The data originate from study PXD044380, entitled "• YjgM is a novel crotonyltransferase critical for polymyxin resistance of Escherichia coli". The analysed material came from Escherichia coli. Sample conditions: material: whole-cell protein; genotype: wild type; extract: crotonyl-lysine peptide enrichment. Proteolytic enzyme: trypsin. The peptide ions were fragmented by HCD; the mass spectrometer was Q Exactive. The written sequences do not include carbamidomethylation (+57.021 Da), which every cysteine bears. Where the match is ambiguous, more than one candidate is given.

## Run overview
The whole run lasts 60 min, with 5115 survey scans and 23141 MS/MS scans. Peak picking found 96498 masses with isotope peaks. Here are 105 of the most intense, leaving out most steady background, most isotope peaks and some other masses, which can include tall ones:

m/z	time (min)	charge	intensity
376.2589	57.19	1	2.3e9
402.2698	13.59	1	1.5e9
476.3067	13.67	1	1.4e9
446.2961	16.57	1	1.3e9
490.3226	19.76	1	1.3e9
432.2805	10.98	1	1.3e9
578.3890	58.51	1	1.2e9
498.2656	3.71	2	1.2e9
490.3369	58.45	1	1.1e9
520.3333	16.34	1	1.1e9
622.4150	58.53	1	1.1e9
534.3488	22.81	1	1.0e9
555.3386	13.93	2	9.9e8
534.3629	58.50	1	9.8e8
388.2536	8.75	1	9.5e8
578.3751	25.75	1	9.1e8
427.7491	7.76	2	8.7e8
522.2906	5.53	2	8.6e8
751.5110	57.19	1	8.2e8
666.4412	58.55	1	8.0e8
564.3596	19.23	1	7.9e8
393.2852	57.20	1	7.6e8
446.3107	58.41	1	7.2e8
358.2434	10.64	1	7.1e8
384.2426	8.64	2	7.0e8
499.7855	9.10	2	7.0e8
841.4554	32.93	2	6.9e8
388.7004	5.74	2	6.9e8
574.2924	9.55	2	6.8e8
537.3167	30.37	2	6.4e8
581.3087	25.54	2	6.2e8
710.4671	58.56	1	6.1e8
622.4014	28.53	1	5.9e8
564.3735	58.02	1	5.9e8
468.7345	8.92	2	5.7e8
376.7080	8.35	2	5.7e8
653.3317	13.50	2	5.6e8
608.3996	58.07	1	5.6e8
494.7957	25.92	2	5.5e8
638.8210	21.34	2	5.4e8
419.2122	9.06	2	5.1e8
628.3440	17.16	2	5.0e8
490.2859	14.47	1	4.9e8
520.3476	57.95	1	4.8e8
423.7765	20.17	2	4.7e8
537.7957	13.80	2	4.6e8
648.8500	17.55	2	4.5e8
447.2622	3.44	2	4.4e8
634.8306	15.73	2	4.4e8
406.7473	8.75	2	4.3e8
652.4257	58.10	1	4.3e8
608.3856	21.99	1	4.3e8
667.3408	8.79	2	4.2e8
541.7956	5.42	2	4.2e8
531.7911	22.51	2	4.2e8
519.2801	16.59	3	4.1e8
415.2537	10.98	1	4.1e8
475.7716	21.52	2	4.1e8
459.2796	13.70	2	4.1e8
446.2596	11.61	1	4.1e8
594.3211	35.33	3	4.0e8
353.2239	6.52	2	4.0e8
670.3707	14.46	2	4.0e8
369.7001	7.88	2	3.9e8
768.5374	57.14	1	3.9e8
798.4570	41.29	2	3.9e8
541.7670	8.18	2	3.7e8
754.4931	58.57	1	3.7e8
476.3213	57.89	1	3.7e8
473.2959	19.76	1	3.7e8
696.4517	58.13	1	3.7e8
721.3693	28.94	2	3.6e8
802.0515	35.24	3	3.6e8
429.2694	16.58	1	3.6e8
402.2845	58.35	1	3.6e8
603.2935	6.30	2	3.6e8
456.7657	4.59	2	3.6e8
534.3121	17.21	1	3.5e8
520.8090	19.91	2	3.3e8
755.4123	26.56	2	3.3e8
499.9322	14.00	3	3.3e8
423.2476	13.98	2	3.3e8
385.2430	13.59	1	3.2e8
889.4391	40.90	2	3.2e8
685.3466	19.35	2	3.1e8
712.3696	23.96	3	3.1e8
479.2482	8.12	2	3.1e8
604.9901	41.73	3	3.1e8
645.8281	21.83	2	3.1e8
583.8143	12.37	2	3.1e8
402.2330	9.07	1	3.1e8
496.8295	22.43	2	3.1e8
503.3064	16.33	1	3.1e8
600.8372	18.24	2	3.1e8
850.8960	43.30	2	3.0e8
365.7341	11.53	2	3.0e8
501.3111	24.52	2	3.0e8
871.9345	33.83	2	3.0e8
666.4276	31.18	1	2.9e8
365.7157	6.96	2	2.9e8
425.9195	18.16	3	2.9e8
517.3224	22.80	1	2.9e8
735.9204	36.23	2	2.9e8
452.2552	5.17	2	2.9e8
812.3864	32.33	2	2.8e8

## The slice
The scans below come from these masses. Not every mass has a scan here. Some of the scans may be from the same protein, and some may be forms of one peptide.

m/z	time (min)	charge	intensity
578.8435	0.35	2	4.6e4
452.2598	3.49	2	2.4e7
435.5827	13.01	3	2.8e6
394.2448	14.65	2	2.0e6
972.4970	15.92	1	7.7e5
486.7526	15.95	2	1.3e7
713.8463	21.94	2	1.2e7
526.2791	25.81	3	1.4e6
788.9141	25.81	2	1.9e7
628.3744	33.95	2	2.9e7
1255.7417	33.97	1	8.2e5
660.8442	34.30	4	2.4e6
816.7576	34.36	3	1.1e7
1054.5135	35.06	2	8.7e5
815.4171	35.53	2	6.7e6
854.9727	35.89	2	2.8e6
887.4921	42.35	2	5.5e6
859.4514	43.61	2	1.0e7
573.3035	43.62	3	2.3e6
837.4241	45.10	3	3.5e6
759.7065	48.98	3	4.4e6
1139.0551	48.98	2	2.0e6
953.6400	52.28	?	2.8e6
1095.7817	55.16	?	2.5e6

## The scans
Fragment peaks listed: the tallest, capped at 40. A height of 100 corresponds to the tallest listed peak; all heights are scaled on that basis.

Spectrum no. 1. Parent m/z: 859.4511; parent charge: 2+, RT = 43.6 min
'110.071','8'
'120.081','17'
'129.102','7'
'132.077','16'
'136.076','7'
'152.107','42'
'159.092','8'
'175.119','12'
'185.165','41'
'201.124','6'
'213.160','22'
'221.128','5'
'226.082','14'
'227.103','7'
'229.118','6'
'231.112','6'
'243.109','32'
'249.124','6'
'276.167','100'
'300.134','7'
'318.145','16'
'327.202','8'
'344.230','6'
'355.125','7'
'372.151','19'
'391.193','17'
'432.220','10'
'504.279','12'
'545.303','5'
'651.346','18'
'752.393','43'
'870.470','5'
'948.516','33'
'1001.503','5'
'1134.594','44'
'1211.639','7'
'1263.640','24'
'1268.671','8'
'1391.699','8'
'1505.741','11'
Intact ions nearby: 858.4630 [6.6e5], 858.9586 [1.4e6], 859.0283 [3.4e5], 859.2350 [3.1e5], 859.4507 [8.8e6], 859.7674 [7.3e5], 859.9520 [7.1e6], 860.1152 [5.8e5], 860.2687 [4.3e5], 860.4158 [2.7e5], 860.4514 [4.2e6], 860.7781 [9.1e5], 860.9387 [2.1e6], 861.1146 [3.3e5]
Annotated peaks: {"y1": 175.12, "y2": 276.17, "y3": 391.19, "y4": 504.28, "y5": 651.35, "y6": 752.39, "y7": 948.52, "y8": 1134.59, "y9": 1263.64, "y10": 1391.70, "y11": 1505.74, "b2": 213.16, "b3": 327.20, "a2": 185.17, "internal LD-CO": 201.12, "internal TF-CO": 221.13, "internal LD": 229.12, "internal TF-H2O": 231.11, "internal NQ": 243.11, "internal TF": 249.12, "internal NQE": 372.15, "imm. F": 120.08, "imm. W": 159.09}
Best candidate: LVNQEWK[+68.0262]TFLDTR
Posterior probability: 99%

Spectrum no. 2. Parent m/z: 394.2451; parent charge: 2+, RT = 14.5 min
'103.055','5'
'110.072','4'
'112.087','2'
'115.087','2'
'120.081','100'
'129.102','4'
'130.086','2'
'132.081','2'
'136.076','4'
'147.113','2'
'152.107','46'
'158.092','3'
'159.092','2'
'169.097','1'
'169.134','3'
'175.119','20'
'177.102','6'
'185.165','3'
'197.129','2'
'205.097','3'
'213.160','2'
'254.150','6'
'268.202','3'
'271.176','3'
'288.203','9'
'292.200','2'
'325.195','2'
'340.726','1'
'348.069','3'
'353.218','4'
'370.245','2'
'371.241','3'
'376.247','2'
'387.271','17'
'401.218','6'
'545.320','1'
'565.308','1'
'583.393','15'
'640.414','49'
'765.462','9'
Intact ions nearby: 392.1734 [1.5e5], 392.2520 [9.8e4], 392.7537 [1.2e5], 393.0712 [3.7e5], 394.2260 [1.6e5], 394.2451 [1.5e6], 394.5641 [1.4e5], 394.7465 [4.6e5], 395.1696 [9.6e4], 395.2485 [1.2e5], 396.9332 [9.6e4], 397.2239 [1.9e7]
Annotated peaks: -
Best candidate: not identified

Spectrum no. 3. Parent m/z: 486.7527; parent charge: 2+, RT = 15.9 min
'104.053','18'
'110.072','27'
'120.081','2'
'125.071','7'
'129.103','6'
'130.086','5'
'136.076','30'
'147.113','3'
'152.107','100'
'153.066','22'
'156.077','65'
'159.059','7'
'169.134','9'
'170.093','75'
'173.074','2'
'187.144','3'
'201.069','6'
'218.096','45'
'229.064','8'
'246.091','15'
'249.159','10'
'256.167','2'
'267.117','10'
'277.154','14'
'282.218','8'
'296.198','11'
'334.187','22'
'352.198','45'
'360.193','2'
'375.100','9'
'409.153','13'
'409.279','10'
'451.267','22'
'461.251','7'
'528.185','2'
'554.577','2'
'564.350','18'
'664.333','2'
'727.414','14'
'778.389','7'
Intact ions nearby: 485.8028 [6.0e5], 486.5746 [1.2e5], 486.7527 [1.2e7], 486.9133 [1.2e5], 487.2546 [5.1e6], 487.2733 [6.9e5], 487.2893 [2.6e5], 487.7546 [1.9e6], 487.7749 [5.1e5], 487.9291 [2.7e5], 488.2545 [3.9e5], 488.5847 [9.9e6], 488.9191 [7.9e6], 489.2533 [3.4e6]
Annotated peaks: {"y1": 156.08, "y2": 352.20, "y3": 451.27, "y4": 564.35, "y5": 727.41, "b2": 246.09, "b3": 409.15, "y2-H2O": 334.19, "b2-NH3": 229.06, "a2": 218.10, "internal YI-CO": 249.16, "internal YI": 277.15, "internal VK[+68.0262]": 296.20, "internal IVK[+68.0262]": 409.28, "imm. M": 104.05, "imm. H": 110.07, "imm. Y": 136.08}
Best candidate: NMYIVK[+68.0262]H
Posterior probability: 99%

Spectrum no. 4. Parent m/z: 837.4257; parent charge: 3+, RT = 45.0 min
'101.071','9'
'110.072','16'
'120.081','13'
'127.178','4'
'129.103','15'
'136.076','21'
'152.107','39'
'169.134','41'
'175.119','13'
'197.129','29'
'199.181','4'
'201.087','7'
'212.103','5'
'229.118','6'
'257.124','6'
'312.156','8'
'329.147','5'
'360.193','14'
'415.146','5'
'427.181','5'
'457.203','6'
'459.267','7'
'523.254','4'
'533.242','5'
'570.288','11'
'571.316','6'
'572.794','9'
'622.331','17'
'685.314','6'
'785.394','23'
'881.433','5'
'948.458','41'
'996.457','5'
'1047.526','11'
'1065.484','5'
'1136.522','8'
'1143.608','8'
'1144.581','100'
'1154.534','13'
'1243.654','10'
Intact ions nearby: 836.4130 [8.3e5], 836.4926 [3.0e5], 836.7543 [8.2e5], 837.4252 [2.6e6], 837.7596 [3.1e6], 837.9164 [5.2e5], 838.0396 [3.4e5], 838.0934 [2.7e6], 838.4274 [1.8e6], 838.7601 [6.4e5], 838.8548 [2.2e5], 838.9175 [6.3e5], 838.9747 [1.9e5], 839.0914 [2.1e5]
Annotated peaks: {"y1": 175.12, "y4": 459.27, "y5": 622.33, "y6": 785.39, "y7": 948.46, "y8": 1047.53, "y9": 1144.58, "y9++": 572.79, "y10": 1243.65, "b2": 201.09, "b3": 329.15, "b4": 457.20, "b5": 570.29, "b6": 685.31, "b7": 881.43, "b8": 996.46, "b10": 1154.53, "b9-H2O": 1065.48, "b9-H2O++": 533.24, "b10-H2O": 1136.52, "internal VP-CO": 169.13, "internal VP": 197.13, "internal LD": 229.12, "internal QQ": 257.12, "internal DK[+68.0262]": 312.16, "internal PVY": 360.19, "internal DK[+68.0262]D": 427.18, "internal PVYY": 523.25, "imm. Q": 101.07, "imm. Y": 136.08}
Best candidate: AEQQLDK[+68.0262]DSAIVPVYYYVNAR
Posterior probability: 99%

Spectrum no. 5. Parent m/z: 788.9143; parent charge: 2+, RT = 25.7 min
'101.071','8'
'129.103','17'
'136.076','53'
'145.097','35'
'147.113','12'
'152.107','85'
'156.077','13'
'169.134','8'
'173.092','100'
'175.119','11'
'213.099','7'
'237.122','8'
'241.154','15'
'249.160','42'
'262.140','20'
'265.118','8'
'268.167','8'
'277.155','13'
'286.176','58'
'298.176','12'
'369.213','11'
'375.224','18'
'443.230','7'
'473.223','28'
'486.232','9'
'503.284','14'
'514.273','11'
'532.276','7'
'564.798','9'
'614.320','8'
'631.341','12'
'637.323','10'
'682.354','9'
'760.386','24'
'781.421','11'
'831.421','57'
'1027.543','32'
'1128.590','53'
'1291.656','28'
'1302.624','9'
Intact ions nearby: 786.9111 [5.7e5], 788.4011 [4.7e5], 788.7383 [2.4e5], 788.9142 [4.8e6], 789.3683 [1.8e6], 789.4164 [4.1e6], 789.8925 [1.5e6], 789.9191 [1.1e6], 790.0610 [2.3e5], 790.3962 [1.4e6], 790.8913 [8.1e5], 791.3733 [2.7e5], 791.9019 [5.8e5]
Annotated peaks: {"y1": 147.11, "y2": 262.14, "y3": 375.22, "y4": 503.28, "y5": 631.34, "y6": 760.39, "y7": 831.42, "y8": 1027.54, "y8++": 514.27, "y9": 1128.59, "y9++": 564.80, "y10": 1291.66, "b2": 173.09, "b3": 286.18, "y1-H2O": 129.10, "y5-NH3": 614.32, "y10-H2O++": 637.32, "b3-H2O": 268.17, "b5-H2O": 532.28, "a2": 145.10, "internal YT-CO": 237.12, "internal LY-CO": 249.16, "internal YT": 265.12, "internal LY": 277.16, "internal TK[+68.0262]": 298.18, "internal TK[+68.0262]A": 369.21, "imm. Q": 101.07, "imm. Y": 136.08}
Best candidate: TALYTK[+68.0262]AEQQLDK
Posterior probability: 99%

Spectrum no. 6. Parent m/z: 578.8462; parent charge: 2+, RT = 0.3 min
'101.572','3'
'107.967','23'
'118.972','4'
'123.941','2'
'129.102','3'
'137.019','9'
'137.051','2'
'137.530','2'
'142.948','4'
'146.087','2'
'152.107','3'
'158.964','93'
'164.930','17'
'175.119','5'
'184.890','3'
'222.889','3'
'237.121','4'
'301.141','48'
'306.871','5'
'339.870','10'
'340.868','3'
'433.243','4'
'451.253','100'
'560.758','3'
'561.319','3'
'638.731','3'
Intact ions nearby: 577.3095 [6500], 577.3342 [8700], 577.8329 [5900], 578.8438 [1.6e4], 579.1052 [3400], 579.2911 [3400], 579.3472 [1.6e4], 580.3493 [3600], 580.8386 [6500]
Annotated peaks: -
Best candidate: unknown

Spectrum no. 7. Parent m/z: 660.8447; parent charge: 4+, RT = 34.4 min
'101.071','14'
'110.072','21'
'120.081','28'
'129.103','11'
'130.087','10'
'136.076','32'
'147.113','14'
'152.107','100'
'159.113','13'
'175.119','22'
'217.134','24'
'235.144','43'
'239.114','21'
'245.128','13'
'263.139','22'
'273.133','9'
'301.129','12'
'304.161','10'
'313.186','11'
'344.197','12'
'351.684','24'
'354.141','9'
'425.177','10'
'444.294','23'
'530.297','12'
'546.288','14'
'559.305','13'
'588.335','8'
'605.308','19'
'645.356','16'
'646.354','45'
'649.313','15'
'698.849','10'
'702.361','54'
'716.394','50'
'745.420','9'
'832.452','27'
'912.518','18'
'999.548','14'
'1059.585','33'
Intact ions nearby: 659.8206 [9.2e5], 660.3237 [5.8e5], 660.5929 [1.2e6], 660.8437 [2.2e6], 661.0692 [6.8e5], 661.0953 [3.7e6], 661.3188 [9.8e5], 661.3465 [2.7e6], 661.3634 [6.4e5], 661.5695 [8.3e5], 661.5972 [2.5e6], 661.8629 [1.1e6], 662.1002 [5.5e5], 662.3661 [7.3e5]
Annotated peaks: {"y1": 147.11, "y5": 588.34, "y9": 999.55, "b2": 239.11, "b3": 354.14, "b4": 425.18, "b13++": 649.31, "b14++": 698.85, "y1-H2O": 129.10, "y1-NH3": 130.09, "imm. H": 110.07, "imm. F": 120.08}
Best candidate: THDAIDGKPFSGAVPFGSAK[+68.0262]NDLVK with an M+1 precursor
Posterior probability: 40%
Next best: none of these 60%

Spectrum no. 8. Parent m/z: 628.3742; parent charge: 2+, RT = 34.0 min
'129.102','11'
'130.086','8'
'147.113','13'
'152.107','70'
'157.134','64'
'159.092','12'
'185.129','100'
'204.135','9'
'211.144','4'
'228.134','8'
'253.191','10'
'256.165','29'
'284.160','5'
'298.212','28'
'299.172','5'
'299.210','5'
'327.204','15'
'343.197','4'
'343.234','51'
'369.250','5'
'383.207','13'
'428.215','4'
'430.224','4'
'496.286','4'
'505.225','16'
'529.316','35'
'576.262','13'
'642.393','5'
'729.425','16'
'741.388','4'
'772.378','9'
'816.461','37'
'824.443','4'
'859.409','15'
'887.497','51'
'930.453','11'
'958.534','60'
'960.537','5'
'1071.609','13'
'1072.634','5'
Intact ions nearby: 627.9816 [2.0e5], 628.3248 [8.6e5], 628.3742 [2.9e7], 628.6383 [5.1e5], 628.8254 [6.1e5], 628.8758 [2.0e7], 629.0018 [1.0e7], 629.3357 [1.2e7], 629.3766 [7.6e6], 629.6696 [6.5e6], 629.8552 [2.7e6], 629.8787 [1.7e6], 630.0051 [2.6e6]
Annotated peaks: {"y1": 147.11, "y2": 343.23, "y3": 529.32, "y4": 642.39, "y5": 729.43, "y6": 816.46, "y7": 887.50, "y8": 958.53, "y9": 1071.61, "b2": 185.13, "b3": 298.21, "b4": 369.25, "y1-H2O": 129.10, "y1-NH3": 130.09, "a2": 157.13, "internal AIA": 256.17, "internal AIAA": 327.20, "internal IAAS": 343.20, "internal WK[+68.0262]": 383.21, "imm. W": 159.09}
Best candidate: LAIAASSLWK[+68.0262]K
Posterior probability: 99%

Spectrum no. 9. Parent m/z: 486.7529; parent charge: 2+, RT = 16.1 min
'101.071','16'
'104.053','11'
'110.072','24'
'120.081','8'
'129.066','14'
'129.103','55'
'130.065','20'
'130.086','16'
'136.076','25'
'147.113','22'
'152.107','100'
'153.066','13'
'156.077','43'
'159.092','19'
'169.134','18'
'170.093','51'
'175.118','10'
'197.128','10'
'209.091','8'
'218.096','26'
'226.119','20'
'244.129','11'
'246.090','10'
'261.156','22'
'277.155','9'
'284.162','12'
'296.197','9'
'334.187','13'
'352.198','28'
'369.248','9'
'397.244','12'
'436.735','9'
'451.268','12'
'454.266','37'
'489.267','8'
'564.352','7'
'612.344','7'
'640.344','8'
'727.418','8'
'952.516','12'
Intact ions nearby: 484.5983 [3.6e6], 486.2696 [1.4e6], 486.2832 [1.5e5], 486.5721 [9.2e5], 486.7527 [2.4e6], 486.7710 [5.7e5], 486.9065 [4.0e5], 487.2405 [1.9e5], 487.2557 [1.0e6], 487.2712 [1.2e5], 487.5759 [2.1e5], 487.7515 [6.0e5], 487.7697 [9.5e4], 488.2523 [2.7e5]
The same precursor as scan 3 and at about the same time. Recurring here: that scan's b2, y1, y2, y3, y4 and y5.
Annotated peaks: {"y1": 156.08, "y2": 352.20, "y3": 451.27, "y4": 564.35, "y5": 727.42, "b2": 246.09, "y2-H2O": 334.19, "a2": 218.10, "imm. M": 104.05, "imm. H": 110.07, "imm. Y": 136.08}
Best candidate: NMYIVK[+68.0262]H
Posterior probability: 99%

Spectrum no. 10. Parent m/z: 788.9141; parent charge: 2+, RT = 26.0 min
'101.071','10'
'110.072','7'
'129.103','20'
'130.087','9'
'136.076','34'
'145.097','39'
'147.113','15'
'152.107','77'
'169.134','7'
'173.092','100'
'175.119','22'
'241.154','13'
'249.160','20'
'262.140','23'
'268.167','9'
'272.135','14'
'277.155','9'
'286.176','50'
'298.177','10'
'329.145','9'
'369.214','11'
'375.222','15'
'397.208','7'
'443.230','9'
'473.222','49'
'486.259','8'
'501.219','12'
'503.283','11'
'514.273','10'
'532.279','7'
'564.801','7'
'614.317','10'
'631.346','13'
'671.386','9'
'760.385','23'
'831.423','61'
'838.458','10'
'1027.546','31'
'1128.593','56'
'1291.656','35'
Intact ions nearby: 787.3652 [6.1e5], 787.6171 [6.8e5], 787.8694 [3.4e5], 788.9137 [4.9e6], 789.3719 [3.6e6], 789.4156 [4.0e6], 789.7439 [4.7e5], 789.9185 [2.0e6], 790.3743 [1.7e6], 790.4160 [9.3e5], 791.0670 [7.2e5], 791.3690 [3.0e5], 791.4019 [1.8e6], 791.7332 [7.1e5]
The same precursor as scan 5 and at about the same time. The peaks in common include that scan's y5, y6, y7, y8, y8++, y9, y9++ and y10.
Annotated peaks: {"y1": 147.11, "y2": 262.14, "y3": 375.22, "y4": 503.28, "y5": 631.35, "y6": 760.39, "y7": 831.42, "y8": 1027.55, "y8++": 514.27, "y9": 1128.59, "y9++": 564.80, "y10": 1291.66, "b2": 173.09, "b3": 286.18, "y1-H2O": 129.10, "y1-NH3": 130.09, "y4-NH3": 486.26, "y5-NH3": 614.32, "b3-H2O": 268.17, "b5-H2O": 532.28, "a2": 145.10, "internal LY-CO": 249.16, "internal LY": 277.16, "internal TK[+68.0262]": 298.18, "internal AEQ": 329.15, "internal TK[+68.0262]A": 369.21, "internal K[+68.0262]AE": 397.21, "imm. Q": 101.07, "imm. Y": 136.08}
Best candidate: TALYTK[+68.0262]AEQQLDK
Posterior probability: 99%

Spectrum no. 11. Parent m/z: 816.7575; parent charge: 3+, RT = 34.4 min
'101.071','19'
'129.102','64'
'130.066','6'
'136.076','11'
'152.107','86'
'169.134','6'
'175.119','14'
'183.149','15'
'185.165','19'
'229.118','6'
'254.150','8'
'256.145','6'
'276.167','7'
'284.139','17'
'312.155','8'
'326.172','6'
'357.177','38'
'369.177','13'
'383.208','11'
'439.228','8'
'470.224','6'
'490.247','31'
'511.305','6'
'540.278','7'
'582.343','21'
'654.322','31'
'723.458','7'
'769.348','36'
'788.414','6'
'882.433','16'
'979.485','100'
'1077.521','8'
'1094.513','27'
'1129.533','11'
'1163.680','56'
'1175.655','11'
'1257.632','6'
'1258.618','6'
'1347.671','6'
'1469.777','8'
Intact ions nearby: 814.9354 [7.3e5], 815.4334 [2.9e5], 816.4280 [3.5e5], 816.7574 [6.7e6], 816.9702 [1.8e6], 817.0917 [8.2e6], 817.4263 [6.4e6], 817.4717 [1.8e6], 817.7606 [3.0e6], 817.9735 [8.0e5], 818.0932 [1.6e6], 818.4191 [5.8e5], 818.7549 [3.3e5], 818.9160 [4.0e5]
Annotated peaks: {"y1": 175.12, "y2": 276.17, "y3": 439.23, "y4": 540.28, "y5": 654.32, "y6": 769.35, "y7": 882.43, "y8": 979.49, "y8++": 490.25, "y9": 1094.51, "b6": 723.46, "b13": 1469.78, "a2": 185.17, "internal LD": 229.12, "internal GK[+68.0262]": 254.15, "internal PW-CO": 256.15, "internal PW": 284.14, "internal K[+68.0262]D": 312.16, "internal DPL": 326.17, "internal GK[+68.0262]D": 369.18, "internal PWV": 383.21, "internal TGK[+68.0262]D": 470.22, "internal VKPW": 511.31, "imm. Y": 136.08}
Best candidate: LVKPWVGGYTGK[+68.0262]DPLDNTYTR
Posterior probability: 99%

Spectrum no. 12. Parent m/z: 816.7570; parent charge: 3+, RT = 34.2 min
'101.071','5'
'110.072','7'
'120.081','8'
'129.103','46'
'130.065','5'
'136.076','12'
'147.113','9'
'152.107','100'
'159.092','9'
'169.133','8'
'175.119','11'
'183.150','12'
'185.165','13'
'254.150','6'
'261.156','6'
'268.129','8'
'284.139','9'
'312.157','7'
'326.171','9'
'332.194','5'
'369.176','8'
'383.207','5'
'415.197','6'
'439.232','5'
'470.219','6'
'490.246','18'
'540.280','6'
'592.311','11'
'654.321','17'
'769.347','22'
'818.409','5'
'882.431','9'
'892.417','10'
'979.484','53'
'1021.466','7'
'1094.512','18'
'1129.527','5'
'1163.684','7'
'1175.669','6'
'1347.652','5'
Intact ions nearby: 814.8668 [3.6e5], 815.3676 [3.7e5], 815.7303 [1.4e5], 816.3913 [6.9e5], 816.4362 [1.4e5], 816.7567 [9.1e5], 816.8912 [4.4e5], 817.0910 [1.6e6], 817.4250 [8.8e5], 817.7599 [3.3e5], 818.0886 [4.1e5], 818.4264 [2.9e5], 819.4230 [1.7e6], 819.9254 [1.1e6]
Same precursor as scan 11 and at about the same time. The peaks in common include that scan's y3, y4, y5, y6, y7, y8, y8++ and y9.
Annotated peaks: {"y1": 175.12, "y3": 439.23, "y4": 540.28, "y5": 654.32, "y6": 769.35, "y7": 882.43, "y8": 979.48, "y8++": 490.25, "y9": 1094.51, "y11": 1347.65, "a2": 185.17, "internal DPL": 326.17, "internal GK[+68.0262]D": 369.18, "internal PWV": 383.21, "imm. Y": 136.08, "imm. W": 159.09}
Best candidate: LVKPWVGGYTGK[+68.0262]DPLDNTYTR
Posterior probability: 90%

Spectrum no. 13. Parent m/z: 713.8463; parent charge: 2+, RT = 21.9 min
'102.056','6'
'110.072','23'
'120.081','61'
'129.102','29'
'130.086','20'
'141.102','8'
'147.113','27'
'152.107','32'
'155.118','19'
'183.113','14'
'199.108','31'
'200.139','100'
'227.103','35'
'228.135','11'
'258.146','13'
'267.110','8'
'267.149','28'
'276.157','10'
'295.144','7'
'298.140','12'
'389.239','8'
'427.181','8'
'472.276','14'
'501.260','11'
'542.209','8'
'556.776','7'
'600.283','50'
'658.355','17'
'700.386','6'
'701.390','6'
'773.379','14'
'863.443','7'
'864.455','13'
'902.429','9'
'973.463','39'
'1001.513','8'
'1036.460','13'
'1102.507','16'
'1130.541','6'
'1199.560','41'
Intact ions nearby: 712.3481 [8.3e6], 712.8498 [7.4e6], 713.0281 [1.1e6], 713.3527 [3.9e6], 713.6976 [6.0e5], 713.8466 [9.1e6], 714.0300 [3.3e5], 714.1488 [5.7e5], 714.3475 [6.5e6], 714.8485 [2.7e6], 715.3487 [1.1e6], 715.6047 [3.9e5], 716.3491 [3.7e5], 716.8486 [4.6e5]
Annotated peaks: {"y1": 147.11, "y2": 276.16, "y3": 472.28, "y4": 658.36, "y5": 773.38, "y6": 902.43, "y7": 973.46, "y8": 1102.51, "y9": 1199.56, "y9++": 600.28, "b2": 228.14, "y1-H2O": 129.10, "y1-NH3": 130.09, "y2-H2O": 258.15, "a2": 200.14, "internal PE-CO": 199.11, "internal PE": 227.10, "internal PEA": 298.14, "internal PEAE": 427.18, "internal PEAED": 542.21, "imm. E": 102.06}
Best candidate: NIPEAEDWK[+68.0262]EK
Posterior probability: 99%

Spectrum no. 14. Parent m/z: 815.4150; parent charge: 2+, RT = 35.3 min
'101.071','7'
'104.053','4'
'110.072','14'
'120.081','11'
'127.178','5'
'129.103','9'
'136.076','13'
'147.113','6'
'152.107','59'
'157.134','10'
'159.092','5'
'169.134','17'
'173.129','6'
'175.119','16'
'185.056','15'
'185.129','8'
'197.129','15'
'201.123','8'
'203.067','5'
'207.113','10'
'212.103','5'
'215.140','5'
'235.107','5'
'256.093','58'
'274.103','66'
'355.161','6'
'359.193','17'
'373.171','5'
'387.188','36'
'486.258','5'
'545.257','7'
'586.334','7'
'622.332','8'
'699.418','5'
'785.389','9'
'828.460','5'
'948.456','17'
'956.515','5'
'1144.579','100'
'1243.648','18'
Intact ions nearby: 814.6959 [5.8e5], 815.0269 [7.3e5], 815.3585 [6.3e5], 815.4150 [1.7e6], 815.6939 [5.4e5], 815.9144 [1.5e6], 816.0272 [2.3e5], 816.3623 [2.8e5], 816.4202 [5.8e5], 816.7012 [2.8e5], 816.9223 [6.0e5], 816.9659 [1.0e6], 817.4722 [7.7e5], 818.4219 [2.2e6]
Against scan 4, this peptide measures about 880.44 Da lighter. The peaks in common include that scan's y1, y5, y6, y7, y9 and y10.
Annotated peaks: {"y1": 175.12, "y5": 622.33, "y6": 785.39, "y7": 948.46, "y9": 1144.58, "y10": 1243.65, "b2": 203.07, "b3": 274.10, "b4": 387.19, "b5": 486.26, "b2-H2O": 185.06, "b3-H2O": 256.09, "a4": 359.19, "internal AI-CO": 157.13, "internal VP-CO": 169.13, "internal AI": 185.13, "internal VP": 197.13, "imm. Y": 136.08}
Best candidate: DSAIVPVYYYVNAR
Posterior probability: 99%

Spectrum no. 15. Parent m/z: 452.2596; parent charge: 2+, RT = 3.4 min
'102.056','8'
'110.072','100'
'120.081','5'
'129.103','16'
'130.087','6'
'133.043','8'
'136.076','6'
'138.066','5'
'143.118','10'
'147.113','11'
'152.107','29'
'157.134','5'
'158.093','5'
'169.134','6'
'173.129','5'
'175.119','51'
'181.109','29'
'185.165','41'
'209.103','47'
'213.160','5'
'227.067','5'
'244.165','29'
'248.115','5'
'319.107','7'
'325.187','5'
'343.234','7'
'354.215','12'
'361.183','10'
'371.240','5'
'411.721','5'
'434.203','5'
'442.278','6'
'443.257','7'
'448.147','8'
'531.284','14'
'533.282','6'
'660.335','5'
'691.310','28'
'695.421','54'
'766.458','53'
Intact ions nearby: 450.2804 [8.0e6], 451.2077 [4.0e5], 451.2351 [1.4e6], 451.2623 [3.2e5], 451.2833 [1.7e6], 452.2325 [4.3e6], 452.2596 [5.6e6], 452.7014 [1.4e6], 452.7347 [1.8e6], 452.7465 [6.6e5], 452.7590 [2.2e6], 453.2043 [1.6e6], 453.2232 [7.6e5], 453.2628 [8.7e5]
Annotated peaks: {"y1": 175.12, "y3": 371.24, "y4": 442.28, "y6": 695.42, "y7": 766.46, "b2": 209.10, "b5": 533.28, "y1-NH3": 158.09, "y3-NH3": 354.22, "b3-H2O": 248.12, "a2": 181.11, "parent-H2O++": 443.26, "internal AGK[+68.0262]": 325.19, "imm. H": 110.07}
Best candidate: HAGK[+68.0262]APVR
Posterior probability: 99%

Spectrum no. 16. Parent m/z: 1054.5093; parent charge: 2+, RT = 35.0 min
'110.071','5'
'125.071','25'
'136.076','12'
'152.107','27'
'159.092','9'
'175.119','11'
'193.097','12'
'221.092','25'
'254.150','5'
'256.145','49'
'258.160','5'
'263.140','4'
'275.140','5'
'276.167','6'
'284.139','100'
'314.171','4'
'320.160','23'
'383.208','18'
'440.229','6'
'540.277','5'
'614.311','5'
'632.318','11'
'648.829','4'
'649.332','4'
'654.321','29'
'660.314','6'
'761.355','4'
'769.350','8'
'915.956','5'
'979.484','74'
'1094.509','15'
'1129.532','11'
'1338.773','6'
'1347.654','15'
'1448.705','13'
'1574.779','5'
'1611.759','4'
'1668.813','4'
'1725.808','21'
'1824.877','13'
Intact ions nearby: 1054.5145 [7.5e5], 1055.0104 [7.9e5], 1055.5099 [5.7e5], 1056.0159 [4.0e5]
Relative to scan 12, the neutral mass is about 340.25 Da lighter. The peaks in common include that scan's y1, y4, y5, y6, y8, y9 and y11.
Annotated peaks: {"y1": 175.12, "y2": 276.17, "y4": 540.28, "y5": 654.32, "y6": 769.35, "y8": 979.48, "y9": 1094.51, "y11": 1347.65, "y12": 1448.71, "y13": 1611.76, "y15": 1725.81, "y16": 1824.88, "b2": 284.14, "b3": 383.21, "b4": 440.23, "b6": 660.31, "b7": 761.36, "b10": 1129.53, "a2": 256.15, "a6": 632.32, "internal GY-CO": 193.10, "internal GY": 221.09, "internal GK[+68.0262]": 254.15, "imm. Y": 136.08, "imm. W": 159.09}
Best candidate: PWVGGYTGK[+68.0262]DPLDNTYTR
Posterior probability: 90%

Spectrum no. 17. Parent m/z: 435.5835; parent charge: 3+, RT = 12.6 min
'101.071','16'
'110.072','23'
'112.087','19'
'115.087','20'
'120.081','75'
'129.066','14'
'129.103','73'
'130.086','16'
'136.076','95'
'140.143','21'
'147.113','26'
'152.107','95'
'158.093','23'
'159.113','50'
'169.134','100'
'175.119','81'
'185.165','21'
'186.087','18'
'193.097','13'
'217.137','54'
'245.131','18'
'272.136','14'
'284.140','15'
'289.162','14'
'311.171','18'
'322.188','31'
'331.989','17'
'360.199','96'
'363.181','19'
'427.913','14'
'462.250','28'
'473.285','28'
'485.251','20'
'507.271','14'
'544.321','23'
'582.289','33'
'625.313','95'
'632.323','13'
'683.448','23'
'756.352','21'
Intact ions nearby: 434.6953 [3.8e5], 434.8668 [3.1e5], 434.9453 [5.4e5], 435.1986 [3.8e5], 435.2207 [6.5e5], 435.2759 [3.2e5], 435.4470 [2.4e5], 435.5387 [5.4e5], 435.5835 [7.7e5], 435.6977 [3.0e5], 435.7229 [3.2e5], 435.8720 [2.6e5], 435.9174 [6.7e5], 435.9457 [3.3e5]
Annotated peaks: {"y1": 147.11, "y6": 582.29, "y1-H2O": 129.10, "y1-NH3": 130.09, "a2": 185.17, "imm. Y": 136.08}
Best candidate: LVKPWVGGYTGK
Posterior probability: 60%
Next best: none of these 40%

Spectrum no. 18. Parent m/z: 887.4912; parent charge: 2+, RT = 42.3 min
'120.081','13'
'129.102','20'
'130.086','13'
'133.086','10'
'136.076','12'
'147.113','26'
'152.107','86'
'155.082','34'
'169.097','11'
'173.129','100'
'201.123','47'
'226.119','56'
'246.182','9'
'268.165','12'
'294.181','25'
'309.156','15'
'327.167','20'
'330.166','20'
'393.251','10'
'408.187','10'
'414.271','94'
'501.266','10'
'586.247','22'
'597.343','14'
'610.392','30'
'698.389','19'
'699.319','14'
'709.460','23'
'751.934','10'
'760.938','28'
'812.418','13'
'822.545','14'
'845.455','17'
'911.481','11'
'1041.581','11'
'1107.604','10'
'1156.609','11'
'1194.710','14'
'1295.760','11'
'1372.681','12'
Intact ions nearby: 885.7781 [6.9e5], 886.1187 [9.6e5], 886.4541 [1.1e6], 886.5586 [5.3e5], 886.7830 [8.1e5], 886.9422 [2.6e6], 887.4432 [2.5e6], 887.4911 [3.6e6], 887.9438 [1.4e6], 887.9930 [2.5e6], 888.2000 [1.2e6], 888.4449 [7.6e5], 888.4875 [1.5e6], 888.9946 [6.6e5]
Annotated peaks: -
Best candidate: no peptide assigned

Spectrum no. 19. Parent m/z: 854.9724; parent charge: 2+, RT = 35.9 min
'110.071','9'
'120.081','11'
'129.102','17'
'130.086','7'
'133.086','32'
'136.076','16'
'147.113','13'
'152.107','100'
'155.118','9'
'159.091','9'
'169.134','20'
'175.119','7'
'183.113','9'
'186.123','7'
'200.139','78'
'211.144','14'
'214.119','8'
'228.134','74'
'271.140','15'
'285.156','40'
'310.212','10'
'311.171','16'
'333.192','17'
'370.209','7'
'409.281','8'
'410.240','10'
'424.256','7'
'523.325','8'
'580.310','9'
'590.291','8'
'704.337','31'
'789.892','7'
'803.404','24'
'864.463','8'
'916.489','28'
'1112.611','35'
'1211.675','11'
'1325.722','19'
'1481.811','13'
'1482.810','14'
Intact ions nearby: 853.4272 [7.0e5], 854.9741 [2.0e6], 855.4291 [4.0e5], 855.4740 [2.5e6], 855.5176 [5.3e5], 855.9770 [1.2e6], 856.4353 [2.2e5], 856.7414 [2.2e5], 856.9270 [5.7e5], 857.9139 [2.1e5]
Annotated peaks: {"y1": 147.11, "y2": 333.19, "y4": 590.29, "y5": 704.34, "y6": 803.40, "y7": 916.49, "y8": 1112.61, "y9": 1211.68, "y10": 1325.72, "y12": 1481.81, "b2": 228.13, "b3": 285.16, "y1-H2O": 129.10, "y1-NH3": 130.09, "b6-NH3": 580.31, "a2": 200.14, "internal VN-CO": 186.12, "internal VN": 214.12, "internal GVN": 271.14, "internal K[+68.0262]L": 310.21, "internal GVNV": 370.21, "internal VK[+68.0262]L": 409.28, "internal NVK[+68.0262]": 410.24, "internal NVK[+68.0262]L": 523.33, "imm. W": 159.09, "y12 iso1": 1482.81}
Best candidate: NIGVNVK[+68.0262]LVNQEWK
Posterior probability: 99%

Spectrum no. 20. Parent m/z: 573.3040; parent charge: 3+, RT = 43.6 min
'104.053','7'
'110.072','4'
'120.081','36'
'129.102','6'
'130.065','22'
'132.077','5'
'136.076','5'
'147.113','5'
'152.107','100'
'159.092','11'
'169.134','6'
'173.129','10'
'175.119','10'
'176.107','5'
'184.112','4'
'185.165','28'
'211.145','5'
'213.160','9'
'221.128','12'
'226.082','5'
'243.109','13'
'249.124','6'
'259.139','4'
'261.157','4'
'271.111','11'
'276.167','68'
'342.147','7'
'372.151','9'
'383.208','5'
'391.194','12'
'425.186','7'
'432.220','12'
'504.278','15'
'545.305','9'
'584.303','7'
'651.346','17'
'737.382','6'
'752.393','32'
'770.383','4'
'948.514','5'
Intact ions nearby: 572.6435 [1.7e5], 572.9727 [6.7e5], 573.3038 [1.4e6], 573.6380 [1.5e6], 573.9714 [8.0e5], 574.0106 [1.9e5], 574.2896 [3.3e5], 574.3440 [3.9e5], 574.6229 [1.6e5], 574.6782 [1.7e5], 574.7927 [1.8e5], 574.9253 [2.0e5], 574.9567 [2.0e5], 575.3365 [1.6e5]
The same neutral mass as scan 1, at another charge and at about the same time. Recurring here: scan 1's b2, y1, y2, y3, y4, y5, y6 and y7.
Annotated peaks: {"y1": 175.12, "y2": 276.17, "y3": 391.19, "y4": 504.28, "y5": 651.35, "y6": 752.39, "y7": 948.51, "b2": 213.16, "b5": 584.30, "b6": 770.38, "y2-NH3": 259.14, "a2": 185.17, "internal TF-CO": 221.13, "internal NQ": 243.11, "internal TF": 249.12, "internal NQE": 372.15, "internal WK[+68.0262]": 383.21, "imm. F": 120.08, "imm. W": 159.09}
Best candidate: LVNQEWK[+68.0262]TFLDTR
Posterior probability: 99%

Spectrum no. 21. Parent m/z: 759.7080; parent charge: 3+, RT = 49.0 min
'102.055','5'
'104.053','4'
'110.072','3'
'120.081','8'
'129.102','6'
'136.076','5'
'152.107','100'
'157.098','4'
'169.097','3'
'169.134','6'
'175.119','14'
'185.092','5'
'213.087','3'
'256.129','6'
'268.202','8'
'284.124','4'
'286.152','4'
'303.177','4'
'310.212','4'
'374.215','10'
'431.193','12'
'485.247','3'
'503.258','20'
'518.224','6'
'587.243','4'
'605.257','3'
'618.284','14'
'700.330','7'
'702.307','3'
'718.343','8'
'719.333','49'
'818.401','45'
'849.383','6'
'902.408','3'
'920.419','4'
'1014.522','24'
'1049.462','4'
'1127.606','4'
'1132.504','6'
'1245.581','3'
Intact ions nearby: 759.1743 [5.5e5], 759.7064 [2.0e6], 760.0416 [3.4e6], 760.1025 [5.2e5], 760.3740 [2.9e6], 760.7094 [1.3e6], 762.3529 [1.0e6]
Annotated peaks: {"y1": 175.12, "y2": 303.18, "y3": 374.22, "y4": 503.26, "y5": 618.28, "y6": 719.33, "y7": 818.40, "y8": 1014.52, "y9": 1127.61, "b2": 185.09, "b3": 256.13, "b5": 518.22, "b6": 605.26, "b7": 718.34, "b8": 849.38, "b9": 920.42, "b10": 1049.46, "y2-NH3": 286.15, "y4-H2O": 485.25, "y6-NH3": 702.31, "b6-H2O": 587.24, "b7-H2O": 700.33, "b9-H2O": 902.41, "b11-H2O": 1132.50, "b12-H2O": 1245.58, "a2": 157.10, "internal PA": 169.10, "internal LK[+68.0262]": 310.21, "internal PAFD": 431.19, "imm. E": 102.06, "imm. M": 104.05, "imm. F": 120.08}
Best candidate: SPAFDSIMAETLK[+68.0262]VTDEAQR
Posterior probability: 99%

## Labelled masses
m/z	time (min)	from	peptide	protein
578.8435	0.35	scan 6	no label	-
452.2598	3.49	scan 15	HAGK[+68.0262]APVR	nanT
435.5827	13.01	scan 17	LVKPWVGGYTGK (uncertain)	oppA, if the peptide is right
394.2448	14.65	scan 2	no label	-
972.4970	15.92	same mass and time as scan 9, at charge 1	NMYIVK[+68.0262]H	oppA
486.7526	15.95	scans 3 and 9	NMYIVK[+68.0262]H	oppA
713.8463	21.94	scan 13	NIPEAEDWK[+68.0262]EK	nanT
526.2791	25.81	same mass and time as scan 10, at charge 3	TALYTK[+68.0262]AEQQLDK	oppA
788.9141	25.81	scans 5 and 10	TALYTK[+68.0262]AEQQLDK	oppA
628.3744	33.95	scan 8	LAIAASSLWK[+68.0262]K	oppA
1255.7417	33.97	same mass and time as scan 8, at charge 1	LAIAASSLWK[+68.0262]K	oppA
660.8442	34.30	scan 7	THDAIDGKPFSGAVPFGSAK[+68.0262]NDLVK with an M+1 precursor (only a guess)	nanT, if the peptide is right
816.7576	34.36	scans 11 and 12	LVKPWVGGYTGK[+68.0262]DPLDNTYTR	oppA
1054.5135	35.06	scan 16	PWVGGYTGK[+68.0262]DPLDNTYTR	oppA
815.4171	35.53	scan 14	DSAIVPVYYYVNAR	oppA
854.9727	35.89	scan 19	NIGVNVK[+68.0262]LVNQEWK	oppA
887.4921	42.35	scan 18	no label	-
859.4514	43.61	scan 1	LVNQEWK[+68.0262]TFLDTR	oppA
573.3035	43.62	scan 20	LVNQEWK[+68.0262]TFLDTR	oppA
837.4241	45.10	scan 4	AEQQLDK[+68.0262]DSAIVPVYYYVNAR	oppA
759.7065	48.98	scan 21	SPAFDSIMAETLK[+68.0262]VTDEAQR	oppA
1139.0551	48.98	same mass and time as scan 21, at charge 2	SPAFDSIMAETLK[+68.0262]VTDEAQR	oppA
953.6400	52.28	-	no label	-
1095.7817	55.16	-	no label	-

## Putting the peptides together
- Scans 1, 3, 4, 5, 8, 9, 10, 11, 12, 14, 16, 19, 20 and 21: 10 peptides of Periplasmic oligopeptide-binding protein OppA (oppA, P23843). These scans cover residues 400-430 and 469-543 of its 543 residues. Scan 17 may belong here too.
- Scans 13 and 15: 2 peptides of Sialic acid transporter NanT (nanT, Q8X9G8). These scans cover residues 193-211 of its 496 residues. Scan 7 may belong here too.